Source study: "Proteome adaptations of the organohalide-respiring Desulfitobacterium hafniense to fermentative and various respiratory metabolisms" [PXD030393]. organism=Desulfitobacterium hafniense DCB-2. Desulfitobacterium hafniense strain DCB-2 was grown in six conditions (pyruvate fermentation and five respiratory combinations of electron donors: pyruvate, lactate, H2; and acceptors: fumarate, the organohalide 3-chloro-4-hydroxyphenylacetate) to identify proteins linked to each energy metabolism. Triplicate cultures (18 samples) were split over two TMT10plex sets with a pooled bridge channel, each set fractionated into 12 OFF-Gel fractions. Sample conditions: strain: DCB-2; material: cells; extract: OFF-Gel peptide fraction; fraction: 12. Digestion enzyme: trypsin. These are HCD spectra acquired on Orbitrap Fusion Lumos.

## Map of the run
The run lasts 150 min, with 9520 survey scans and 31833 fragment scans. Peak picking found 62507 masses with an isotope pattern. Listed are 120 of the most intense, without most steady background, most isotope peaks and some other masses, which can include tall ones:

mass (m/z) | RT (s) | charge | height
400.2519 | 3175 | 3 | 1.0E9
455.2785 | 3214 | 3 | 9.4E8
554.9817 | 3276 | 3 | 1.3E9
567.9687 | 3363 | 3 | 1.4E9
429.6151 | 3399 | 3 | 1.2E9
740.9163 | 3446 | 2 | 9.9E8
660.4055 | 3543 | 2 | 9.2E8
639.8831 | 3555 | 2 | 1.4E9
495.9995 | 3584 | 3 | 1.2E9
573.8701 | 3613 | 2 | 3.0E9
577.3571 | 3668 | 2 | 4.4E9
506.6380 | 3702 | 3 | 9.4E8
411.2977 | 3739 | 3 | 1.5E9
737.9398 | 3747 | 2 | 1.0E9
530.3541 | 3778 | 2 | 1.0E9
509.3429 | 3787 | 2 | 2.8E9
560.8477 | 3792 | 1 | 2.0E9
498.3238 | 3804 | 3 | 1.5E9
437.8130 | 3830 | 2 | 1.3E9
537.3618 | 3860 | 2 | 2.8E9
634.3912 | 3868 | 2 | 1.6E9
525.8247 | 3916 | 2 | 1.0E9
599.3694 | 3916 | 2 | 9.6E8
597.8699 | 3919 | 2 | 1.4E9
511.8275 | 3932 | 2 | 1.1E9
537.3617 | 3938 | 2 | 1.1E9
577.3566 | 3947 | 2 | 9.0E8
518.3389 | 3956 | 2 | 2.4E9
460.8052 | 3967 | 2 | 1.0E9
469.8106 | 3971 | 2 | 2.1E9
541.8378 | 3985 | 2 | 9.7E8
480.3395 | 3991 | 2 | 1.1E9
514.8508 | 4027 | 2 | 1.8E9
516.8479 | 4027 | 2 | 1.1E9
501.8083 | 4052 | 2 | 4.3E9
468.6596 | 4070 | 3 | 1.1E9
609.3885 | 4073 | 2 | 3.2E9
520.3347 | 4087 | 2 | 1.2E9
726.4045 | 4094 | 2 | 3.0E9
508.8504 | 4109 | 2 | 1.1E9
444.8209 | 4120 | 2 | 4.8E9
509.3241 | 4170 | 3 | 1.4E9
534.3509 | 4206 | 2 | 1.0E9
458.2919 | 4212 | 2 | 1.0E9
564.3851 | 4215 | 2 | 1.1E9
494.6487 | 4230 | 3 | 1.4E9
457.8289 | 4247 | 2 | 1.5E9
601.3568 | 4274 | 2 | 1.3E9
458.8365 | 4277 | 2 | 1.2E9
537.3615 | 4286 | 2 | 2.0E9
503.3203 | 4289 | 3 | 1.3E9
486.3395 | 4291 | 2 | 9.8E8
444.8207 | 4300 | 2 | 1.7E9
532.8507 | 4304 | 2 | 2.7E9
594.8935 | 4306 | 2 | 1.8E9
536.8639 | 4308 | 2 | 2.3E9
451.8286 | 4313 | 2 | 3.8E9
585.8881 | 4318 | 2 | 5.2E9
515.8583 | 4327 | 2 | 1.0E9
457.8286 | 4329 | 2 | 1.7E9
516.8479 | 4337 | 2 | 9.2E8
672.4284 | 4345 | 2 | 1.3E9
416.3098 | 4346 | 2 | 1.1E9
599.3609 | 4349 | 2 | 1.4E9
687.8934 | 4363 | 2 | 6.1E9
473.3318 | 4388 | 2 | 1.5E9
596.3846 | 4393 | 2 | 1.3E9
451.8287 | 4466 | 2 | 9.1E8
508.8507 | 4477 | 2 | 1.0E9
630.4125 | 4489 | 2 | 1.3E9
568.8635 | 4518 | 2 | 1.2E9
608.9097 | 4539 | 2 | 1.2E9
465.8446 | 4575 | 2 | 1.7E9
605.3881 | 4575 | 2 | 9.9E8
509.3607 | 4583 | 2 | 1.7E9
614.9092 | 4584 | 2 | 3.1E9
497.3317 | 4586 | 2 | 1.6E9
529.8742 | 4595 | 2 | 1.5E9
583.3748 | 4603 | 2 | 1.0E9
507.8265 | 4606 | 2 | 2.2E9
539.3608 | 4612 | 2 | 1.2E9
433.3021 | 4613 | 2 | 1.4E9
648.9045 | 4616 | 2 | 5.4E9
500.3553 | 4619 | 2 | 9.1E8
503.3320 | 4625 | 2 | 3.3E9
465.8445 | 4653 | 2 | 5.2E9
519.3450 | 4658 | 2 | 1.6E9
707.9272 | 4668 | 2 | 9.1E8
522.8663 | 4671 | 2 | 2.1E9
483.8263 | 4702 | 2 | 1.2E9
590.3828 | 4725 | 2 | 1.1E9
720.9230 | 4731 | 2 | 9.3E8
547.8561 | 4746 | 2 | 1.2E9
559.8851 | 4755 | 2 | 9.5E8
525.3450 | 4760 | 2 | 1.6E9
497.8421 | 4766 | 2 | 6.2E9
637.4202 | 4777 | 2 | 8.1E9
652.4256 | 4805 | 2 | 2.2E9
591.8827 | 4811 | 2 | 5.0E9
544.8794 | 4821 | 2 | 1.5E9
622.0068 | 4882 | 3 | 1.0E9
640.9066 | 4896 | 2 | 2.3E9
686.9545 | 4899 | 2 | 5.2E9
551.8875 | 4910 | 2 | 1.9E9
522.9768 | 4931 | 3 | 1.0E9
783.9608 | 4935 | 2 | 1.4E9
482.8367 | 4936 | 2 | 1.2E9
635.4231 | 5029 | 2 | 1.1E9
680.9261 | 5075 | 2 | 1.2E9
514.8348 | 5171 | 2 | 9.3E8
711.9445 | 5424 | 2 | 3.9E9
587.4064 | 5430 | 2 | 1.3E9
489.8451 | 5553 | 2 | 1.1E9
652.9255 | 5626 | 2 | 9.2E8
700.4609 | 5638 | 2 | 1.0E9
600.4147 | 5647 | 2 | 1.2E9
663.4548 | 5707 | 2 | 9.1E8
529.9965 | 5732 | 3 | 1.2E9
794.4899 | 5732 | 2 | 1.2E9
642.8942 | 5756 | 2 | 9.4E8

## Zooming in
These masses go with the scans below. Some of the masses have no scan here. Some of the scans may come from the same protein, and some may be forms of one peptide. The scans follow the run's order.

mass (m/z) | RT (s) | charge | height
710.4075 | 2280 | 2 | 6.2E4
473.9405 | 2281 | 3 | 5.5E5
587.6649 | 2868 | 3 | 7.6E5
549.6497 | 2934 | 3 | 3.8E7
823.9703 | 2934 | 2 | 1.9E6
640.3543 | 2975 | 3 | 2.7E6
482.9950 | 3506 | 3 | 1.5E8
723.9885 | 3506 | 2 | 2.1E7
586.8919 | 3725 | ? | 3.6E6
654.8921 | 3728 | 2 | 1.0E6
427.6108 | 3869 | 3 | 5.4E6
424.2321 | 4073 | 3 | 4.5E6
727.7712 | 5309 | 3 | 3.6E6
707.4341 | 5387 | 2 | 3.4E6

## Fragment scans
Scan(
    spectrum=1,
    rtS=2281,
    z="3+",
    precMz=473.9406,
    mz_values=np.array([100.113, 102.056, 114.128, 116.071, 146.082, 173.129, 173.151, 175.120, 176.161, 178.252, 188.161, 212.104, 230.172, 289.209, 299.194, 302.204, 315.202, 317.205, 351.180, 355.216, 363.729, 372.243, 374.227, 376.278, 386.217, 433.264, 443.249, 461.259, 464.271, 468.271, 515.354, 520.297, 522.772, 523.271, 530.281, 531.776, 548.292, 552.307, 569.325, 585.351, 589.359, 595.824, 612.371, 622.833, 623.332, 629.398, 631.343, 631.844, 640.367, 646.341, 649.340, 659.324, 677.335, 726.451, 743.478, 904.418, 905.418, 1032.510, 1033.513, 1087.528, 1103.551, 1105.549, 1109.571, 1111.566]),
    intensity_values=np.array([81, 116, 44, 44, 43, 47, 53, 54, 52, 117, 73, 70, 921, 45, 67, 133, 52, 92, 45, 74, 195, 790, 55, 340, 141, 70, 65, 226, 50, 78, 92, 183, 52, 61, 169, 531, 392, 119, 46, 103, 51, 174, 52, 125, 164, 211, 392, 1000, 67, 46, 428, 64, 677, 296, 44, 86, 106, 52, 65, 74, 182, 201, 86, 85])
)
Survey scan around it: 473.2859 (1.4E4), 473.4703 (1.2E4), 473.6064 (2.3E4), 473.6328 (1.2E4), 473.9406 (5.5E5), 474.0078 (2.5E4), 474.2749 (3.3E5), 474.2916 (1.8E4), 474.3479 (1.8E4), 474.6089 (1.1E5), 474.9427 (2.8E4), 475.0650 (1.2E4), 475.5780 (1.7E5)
Candidate sequences:
1. (tmt)-SGSSEPNRK(tmt) (0.99)
Protein: Large ribosomal subunit protein uL11 (rplK, B8G1V0)
What each peak is:
Imm-E: 102.056
tag ion: 230.172
a1: 289.209
y3-NH3(2+): 315.202
b1: 317.205
y4-NH3(2+): 363.729
y4(2+): 372.243
b2: 374.227
y1: 376.278
a3: 433.264
b3-H2O: 443.249
b3: 461.259
y2-NH3: 515.354
a4: 520.297
b8(2+): 522.772
b8(2+) iso1: 523.271
b4-H2O: 530.281
b4: 548.292
y8(2+): 552.307
y3-NH3: 629.398
a5: 649.340
b5-H2O: 659.324
b5: 677.335
y4-NH3: 726.451
y4: 743.478

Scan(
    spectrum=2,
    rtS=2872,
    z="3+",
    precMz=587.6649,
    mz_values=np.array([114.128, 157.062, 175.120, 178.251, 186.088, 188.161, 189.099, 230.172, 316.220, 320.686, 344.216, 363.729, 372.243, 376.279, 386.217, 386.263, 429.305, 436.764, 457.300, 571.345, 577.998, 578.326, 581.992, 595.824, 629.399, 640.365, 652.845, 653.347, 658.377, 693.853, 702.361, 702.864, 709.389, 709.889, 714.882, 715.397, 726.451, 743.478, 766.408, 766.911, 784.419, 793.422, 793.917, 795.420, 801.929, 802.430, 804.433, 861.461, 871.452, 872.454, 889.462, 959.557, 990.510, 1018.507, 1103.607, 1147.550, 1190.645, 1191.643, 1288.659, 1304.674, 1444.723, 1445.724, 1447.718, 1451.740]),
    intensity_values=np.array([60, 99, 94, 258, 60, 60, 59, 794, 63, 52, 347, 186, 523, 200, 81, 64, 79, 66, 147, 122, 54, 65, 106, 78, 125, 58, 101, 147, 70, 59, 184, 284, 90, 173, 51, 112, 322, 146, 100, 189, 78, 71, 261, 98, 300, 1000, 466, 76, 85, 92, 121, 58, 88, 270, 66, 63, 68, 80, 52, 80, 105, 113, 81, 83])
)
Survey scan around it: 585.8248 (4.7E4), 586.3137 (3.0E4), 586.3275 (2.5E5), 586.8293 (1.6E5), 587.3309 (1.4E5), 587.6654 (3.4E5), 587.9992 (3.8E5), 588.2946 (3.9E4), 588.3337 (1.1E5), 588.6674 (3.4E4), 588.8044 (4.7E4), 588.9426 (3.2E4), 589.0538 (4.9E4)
Against scan 1, this peptide measures about 341.17 Da heavier. Shared peaks include that scan's y1, y4 and y4(2+). Moved by the same mass: scan 1's b1 to 658.377 (b4 here), b2 to 715.397 (b5 here), b3 to 802.430 (b6 here), b4 to 889.462 (b7 here), b5 to 1018.507 (b8 here).
Candidate sequences:
1. (tmt)-NINSGSSEPNRK(tmt) (0.99)
Protein: Large ribosomal subunit protein uL11 (rplK, B8G1V0)
What each peak is:
tag ion: 230.172
a1: 316.220
b1: 344.216
y4-NH3(2+): 363.729
y4(2+): 372.243
y1: 376.279
a2: 429.305
y5(2+): 436.764
b2: 457.300
b3: 571.345
precursor-NH3(3+): 581.992
y9(2+): 595.824
y3-NH3: 629.399
b4-H2O: 640.365
y10(2+): 652.845
y10(2+) iso1: 653.347
b4: 658.377
y11(2+): 709.389
b5: 715.397
y4-NH3: 726.451
y4: 743.478
b6-H2O: 784.419
b6: 802.430
b7-H2O: 871.452
b7-H2O iso1: 872.454
b7: 889.462
y6: 959.557
a8: 990.510
b8: 1018.507
y8: 1103.607
y9: 1190.645
y9 iso1: 1191.643
y10: 1304.674

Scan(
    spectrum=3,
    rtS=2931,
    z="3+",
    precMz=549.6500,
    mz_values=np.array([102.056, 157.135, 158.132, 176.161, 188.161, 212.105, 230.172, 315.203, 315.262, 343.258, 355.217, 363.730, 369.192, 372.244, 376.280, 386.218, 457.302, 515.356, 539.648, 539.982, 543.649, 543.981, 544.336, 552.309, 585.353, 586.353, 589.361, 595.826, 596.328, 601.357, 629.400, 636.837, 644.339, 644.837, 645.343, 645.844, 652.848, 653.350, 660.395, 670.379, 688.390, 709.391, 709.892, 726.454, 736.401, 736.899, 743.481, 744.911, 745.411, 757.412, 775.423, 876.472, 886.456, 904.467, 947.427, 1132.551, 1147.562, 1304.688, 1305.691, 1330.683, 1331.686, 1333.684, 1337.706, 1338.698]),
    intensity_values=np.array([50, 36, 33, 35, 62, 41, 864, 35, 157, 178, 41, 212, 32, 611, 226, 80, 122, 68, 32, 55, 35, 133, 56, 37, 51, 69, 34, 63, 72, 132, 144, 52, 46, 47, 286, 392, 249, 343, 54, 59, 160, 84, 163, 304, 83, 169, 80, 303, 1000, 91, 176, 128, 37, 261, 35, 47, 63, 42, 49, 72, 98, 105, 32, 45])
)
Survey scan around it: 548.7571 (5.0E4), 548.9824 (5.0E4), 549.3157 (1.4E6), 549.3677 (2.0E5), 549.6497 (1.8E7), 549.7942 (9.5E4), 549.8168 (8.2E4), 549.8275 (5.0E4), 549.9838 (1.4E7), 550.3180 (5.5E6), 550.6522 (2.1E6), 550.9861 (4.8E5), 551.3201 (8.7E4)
Against scan 2, this peptide measures about 114.04 Da lighter. Shared peaks include scan 2's y1, y4, y4(2+), y9(2+), y10 and y10(2+). Moved by the same mass: that scan's b2 to 343.258 (b1 here), b3 to 457.302 (b2 here), b4 to 544.336 (b3 here), b5 to 601.357 (b4 here), b6 to 688.390 (b5 here).
Candidate sequences:
1. (tmt)-INSGSSEPNRK(tmt) (0.99)
Protein: Large ribosomal subunit protein uL11 (rplK, B8G1V0)
What each peak is:
Imm-E: 102.056
int(PN): 212.105
tag ion: 230.172
y3-NH3(2+): 315.203
a1: 315.262
b1: 343.258
y4-NH3(2+): 363.730
y4(2+): 372.244
y1: 376.280
b2: 457.302
y2-NH3: 515.356
precursor-H2O(3+): 543.649
precursor-NH3(3+): 543.981
b3: 544.336
y8(2+): 552.309
y9(2+): 595.826
y9(2+) iso1: 596.328
b4: 601.357
y3-NH3: 629.400
y10-NH3(2+): 644.339
y10-NH3(2+) iso1: 644.837
y10(2+): 652.848
y10(2+) iso1: 653.350
a5: 660.395
b5-H2O: 670.379
b5: 688.390
y4-NH3: 726.454
y4: 743.481
b6-H2O: 757.412
b6: 775.423
a7: 876.472
b7-H2O: 886.456
b7: 904.467
y10: 1304.688
y10 iso1: 1305.691

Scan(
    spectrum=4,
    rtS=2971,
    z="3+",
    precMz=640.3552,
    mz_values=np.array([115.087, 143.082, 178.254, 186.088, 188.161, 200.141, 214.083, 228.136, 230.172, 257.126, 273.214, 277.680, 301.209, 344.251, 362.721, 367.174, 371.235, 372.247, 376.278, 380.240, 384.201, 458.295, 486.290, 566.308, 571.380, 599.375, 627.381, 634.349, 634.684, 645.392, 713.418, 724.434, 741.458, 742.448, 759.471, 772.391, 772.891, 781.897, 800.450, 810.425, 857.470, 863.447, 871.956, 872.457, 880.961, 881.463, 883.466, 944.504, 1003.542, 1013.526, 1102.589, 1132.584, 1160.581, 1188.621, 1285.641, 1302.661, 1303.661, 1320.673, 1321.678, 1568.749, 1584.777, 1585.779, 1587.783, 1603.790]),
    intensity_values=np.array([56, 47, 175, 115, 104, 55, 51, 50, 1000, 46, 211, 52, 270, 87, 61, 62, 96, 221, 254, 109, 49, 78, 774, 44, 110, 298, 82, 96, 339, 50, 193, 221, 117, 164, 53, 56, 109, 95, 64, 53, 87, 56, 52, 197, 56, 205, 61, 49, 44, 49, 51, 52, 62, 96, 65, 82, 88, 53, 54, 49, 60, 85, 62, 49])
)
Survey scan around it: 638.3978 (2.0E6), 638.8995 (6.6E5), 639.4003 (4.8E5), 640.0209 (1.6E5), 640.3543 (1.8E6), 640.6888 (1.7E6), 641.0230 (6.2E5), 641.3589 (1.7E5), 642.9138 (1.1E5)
Candidate sequences:
1. (tmt)-AANINSGSSEP(ox)NRK(tmt) (0.55)
Protein: Large ribosomal subunit protein uL11 (rplK, B8G1V0), if the peptide is right
What each peak is:
int(AN): 186.088
int(NI-CO): 200.141
int(NI): 228.136
tag ion: 230.172
a1: 273.214
b1: 301.209
a2: 344.251
b2: 372.247
y1: 376.278
y4(2+): 380.240
int(P(ox)NR): 384.201
a3: 458.295
b3: 486.290
a4: 571.380
b4: 599.375
precursor-H2O(3+): 634.349
precursor-NH3(3+): 634.684
b5: 713.418
y4-H2O: 741.458
y4-NH3: 742.448
y4: 759.471
b13(2+): 772.391
b6: 800.450
b7: 857.470
b8: 944.504
b9-H2O: 1013.526
a10: 1132.584
b10: 1160.581
y9-H2O: 1188.621
y10-H2O: 1302.661
y10-NH3: 1303.661
y10: 1320.673
y10 iso1: 1321.678

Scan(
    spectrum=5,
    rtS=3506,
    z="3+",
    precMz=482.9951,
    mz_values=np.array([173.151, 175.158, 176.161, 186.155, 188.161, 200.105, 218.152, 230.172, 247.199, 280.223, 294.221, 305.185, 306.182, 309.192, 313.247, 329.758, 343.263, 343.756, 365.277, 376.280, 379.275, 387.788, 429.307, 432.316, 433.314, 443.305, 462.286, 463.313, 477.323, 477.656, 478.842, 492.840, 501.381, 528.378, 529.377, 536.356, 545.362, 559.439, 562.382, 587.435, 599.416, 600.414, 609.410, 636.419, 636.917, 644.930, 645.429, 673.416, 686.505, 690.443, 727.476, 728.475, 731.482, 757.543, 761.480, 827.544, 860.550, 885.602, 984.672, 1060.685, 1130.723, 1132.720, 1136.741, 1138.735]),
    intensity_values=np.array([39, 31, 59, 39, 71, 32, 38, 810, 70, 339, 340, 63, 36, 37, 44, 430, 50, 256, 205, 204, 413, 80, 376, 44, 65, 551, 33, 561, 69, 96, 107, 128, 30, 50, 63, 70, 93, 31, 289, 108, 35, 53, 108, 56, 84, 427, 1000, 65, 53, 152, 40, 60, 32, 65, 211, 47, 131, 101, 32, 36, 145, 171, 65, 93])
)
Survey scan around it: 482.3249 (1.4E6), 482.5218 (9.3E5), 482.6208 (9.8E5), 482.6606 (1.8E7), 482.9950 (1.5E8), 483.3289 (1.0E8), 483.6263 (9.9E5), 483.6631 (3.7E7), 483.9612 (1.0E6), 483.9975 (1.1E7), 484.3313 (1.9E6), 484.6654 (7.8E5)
Candidate sequences:
1. (tmt)-K(tmt)VAQVSK(tmt) (0.99)
Protein: Large ribosomal subunit protein uL11 (rplK, B8G1V0)
What each peak is:
tag ion: 230.172
b1(2+): 294.221
b2(2+): 343.756
y1: 376.280
b3(2+): 379.275
b4(2+): 443.305
y2: 463.313
precursor-NH3(3+): 477.323
precursor-NH3(3+) iso1: 477.656
b5(2+): 492.840
b6(2+): 536.356
a1: 559.439
y3: 562.382
b1: 587.435
y4-NH3: 673.416
b2: 686.505
y4: 690.443
b3: 757.543
y5: 761.480
y6: 860.550
b4: 885.602
b5: 984.672

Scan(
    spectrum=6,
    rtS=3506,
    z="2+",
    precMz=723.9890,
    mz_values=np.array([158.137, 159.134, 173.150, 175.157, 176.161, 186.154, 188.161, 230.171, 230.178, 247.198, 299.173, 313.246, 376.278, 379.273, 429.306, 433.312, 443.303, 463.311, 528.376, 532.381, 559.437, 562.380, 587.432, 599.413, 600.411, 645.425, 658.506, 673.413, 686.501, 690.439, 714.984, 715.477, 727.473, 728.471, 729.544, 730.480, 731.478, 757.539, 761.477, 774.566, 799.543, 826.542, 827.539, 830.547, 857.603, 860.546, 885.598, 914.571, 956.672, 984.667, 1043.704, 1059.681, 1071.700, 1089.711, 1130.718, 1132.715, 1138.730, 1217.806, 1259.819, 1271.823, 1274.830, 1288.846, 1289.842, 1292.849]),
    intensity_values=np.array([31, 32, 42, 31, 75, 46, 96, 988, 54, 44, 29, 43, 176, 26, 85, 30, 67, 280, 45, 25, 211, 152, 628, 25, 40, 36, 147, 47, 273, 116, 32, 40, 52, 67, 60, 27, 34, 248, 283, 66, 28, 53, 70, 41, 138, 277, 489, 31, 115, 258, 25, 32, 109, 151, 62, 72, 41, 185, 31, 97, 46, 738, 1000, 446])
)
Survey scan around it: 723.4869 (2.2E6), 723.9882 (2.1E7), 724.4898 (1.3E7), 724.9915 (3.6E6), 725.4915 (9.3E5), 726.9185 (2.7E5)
Same neutral mass as scan 5, in a different charge state and at about the same time. Recurring here: that scan's b4(2+), b5, y1, y2, y3, y4, y5 and y6.
Candidate sequences:
1. (tmt)-K(tmt)VAQVSK(tmt) (0.99)
Protein: Large ribosomal subunit protein uL11 (rplK, B8G1V0)
What each peak is:
tag ion: 230.171
int(VAQ): 299.173
y1: 376.278
b4(2+): 443.303
y2: 463.311
a1: 559.437
y3: 562.380
b1: 587.432
a2: 658.506
y4-NH3: 673.413
b2: 686.501
y4: 690.439
precursor-H2O(2+): 714.984
precursor-NH3(2+): 715.477
a3: 729.544
b3: 757.539
y5: 761.477
a4: 857.603
y6: 860.546
b4: 885.598
a5: 956.672
b5: 984.667
a6: 1043.704
b6: 1071.700

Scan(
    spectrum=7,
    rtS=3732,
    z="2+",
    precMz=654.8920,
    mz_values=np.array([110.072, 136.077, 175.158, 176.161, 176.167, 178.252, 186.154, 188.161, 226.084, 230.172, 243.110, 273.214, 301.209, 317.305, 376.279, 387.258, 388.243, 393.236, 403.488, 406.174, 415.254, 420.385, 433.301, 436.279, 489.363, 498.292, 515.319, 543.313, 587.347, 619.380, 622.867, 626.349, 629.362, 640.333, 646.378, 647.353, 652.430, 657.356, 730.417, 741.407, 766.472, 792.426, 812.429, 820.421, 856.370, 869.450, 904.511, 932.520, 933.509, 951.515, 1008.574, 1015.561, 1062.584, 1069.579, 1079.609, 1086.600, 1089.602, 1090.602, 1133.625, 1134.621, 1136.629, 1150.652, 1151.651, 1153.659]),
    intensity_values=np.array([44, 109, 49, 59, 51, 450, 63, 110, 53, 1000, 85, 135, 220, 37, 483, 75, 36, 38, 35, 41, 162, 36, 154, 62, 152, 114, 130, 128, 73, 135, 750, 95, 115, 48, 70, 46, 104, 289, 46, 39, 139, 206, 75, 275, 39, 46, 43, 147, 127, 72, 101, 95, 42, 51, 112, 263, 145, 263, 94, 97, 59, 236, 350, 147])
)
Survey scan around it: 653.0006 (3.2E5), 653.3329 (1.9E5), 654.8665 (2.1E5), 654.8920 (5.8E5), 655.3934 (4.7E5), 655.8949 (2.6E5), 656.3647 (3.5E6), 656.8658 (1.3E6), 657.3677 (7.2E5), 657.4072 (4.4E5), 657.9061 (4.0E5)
Candidate sequences:
1. (tmt)-ANQNYIK(tmt) (0.99)
Protein: LemA family protein (Dhaf_2430, B8FU44)
What each peak is:
Imm-Y: 136.077
tag ion: 230.172
a1: 273.214
b1: 301.209
y1: 376.279
a2: 387.258
int(QNY): 406.174
b2: 415.254
y2: 489.363
a3: 515.319
b3: 543.313
a4: 629.362
b4-NH3: 640.333
precursor-NH3(2+): 646.378
y3: 652.430
b4: 657.356
y4: 766.472
a5: 792.426
b5: 820.421
b6: 933.509
y6: 1008.574

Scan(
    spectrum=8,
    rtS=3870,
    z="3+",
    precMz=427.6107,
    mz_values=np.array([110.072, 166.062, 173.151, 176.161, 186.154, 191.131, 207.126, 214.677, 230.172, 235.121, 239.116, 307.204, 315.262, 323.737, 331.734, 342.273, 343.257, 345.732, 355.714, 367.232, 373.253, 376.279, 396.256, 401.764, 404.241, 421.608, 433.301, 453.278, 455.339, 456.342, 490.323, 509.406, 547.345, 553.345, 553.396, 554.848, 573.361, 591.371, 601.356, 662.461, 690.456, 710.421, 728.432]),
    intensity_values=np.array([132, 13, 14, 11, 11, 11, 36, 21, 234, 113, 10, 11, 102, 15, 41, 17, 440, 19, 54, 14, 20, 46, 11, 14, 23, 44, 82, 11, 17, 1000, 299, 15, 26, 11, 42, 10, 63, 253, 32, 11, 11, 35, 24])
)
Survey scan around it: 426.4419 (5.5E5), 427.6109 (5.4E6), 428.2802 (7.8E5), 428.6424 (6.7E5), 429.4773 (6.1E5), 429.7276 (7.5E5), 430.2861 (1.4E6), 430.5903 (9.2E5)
Candidate sequences:
1. (tmt)-LIPHTGGK(tmt) (0.99)
Protein: Quaternary amine transport ATP-binding protein (Dhaf_2804, B8FXA9)
What each peak is:
Imm-H: 110.072
int(PH-CO): 207.126
tag ion: 230.172
int(PH): 235.121
int(HT): 239.116
a1: 315.262
b1: 343.257
b4(2+): 345.732
y5-H2O(2+): 355.714
y1: 376.279
b5(2+): 396.256
y6-H2O(2+): 404.241
precursor-H2O(3+): 421.608
y2: 433.301
b7(2+): 453.278
b2: 456.342
y3: 490.323
b3: 553.396
y4-H2O: 573.361
y4: 591.371
a4: 662.461
b4: 690.456
y5-H2O: 710.421
y5: 728.432

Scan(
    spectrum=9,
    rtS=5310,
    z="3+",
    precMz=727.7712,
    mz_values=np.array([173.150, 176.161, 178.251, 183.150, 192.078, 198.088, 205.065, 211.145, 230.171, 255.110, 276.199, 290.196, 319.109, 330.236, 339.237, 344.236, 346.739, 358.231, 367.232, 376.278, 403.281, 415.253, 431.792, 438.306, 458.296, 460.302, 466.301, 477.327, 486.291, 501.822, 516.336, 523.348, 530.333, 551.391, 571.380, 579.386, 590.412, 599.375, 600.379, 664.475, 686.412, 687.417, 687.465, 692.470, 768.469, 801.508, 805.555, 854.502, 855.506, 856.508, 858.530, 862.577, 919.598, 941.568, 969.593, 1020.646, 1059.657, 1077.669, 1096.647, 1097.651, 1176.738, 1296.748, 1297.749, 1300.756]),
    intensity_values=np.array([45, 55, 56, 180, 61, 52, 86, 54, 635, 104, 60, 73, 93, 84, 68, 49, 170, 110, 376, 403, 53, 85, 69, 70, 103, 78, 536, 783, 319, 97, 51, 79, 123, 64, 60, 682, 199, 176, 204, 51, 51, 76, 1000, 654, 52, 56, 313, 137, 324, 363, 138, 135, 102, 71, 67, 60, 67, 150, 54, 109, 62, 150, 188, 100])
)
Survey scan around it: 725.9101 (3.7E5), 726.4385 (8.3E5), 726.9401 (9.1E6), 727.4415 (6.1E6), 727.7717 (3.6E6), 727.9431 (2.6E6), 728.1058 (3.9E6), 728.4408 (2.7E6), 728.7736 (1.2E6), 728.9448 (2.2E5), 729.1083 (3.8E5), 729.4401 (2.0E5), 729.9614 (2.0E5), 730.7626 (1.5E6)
Candidate sequences:
1. (tmt)-HVILLGGTGVM(ox)GNPITK(tmt) (0.99)
Protein: N-acetylmuramoyl-L-alanine amidase (Dhaf_4484, B8FWI7)
What each peak is:
int(PI-CO): 183.150
int(M(ox)G): 205.065
int(PI): 211.145
tag ion: 230.171
b3(2+): 290.196
int(M(ox)GN): 319.109
a1: 339.237
y4(2+): 344.236
b4(2+): 346.739
b1: 367.232
y1: 376.278
b5(2+): 403.281
b6(2+): 431.792
a2: 438.306
b7(2+): 460.302
b2: 466.301
y2: 477.327
b8-H2O(2+): 501.822
b9-H2O(2+): 530.333
a3: 551.391
b3: 579.386
y3: 590.412
a4: 664.475
y4: 687.465
b4: 692.470
y5: 801.508
b5: 805.555
y6: 858.530
b6: 862.577
b7: 919.598
y7-CH4SO: 941.568
b8: 1020.646
b9-H2O: 1059.657
b9: 1077.669
y9-CH4SO: 1097.651
b10: 1176.738

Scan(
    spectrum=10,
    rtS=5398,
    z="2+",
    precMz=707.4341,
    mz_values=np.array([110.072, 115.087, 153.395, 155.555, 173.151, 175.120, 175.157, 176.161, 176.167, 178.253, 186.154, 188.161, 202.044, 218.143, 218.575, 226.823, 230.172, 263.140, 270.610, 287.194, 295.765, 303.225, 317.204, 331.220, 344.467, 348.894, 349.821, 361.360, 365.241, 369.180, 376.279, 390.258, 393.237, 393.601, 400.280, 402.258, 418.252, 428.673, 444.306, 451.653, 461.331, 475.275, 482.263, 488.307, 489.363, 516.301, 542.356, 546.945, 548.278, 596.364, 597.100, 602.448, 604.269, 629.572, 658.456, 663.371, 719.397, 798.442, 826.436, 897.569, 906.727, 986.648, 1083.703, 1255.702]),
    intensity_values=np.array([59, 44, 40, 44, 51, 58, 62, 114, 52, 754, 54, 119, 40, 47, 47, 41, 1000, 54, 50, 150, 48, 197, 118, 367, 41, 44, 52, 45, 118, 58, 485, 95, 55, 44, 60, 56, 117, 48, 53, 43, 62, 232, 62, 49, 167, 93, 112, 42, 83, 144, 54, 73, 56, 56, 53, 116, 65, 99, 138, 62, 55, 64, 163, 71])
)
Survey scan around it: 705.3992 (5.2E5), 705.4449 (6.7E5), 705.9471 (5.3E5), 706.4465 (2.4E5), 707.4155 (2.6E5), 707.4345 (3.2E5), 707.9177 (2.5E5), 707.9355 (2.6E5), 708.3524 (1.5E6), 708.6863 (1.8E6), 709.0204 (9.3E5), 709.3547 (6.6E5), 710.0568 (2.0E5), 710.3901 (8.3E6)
Candidate sequences:
1. (tmt)-TANFYVIK(tmt) (0.99)
Protein: N-acetylmuramoyl-L-alanine amidase (Dhaf_4484, B8FWI7)
What each peak is:
tag ion: 230.172
a1: 303.225
b1: 331.220
y1: 376.279
b2: 402.258
a3: 488.307
y2: 489.363
b3: 516.301
b4: 663.371
a5: 798.442
b5: 826.436

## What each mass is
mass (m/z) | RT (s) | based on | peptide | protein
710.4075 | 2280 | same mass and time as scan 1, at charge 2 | (tmt)-SGSSEPNRK(tmt) | rplK
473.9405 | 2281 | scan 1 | (tmt)-SGSSEPNRK(tmt) | rplK
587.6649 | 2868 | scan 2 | (tmt)-NINSGSSEPNRK(tmt) | rplK
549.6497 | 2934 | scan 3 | (tmt)-INSGSSEPNRK(tmt) | rplK
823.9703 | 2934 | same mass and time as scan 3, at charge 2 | (tmt)-INSGSSEPNRK(tmt) | rplK
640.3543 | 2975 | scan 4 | (tmt)-AANINSGSSEP(ox)NRK(tmt) (uncertain) | rplK, if the peptide is right
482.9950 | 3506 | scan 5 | (tmt)-K(tmt)VAQVSK(tmt) | rplK
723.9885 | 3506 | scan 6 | (tmt)-K(tmt)VAQVSK(tmt) | rplK
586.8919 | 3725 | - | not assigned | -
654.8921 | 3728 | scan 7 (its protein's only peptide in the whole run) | (tmt)-ANQNYIK(tmt) | LemA family protein (B8FU44) (rests on one peptide)
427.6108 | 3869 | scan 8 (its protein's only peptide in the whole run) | (tmt)-LIPHTGGK(tmt) | Quaternary amine transport ATP-binding protein (B8FXA9) (rests on one peptide)
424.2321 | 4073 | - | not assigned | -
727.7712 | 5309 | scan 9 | (tmt)-HVILLGGTGVM(ox)GNPITK(tmt) | N-acetylmuramoyl-L-alanine amidase (B8FWI7)
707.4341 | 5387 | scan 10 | (tmt)-TANFYVIK(tmt) | N-acetylmuramoyl-L-alanine amidase (B8FWI7)

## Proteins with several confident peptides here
- Scans 1, 2, 3, 5 and 6: 4 peptides of Large ribosomal subunit protein uL11 (rplK, B8G1V0). These scans cover residues 84-102 of its 142 residues. Scan 4 may belong here too.
- Scans 9 and 10: 2 peptides of N-acetylmuramoyl-L-alanine amidase (Dhaf_4484, B8FWI7). These scans cover residues 109-125 and 490-497 of its 543 residues.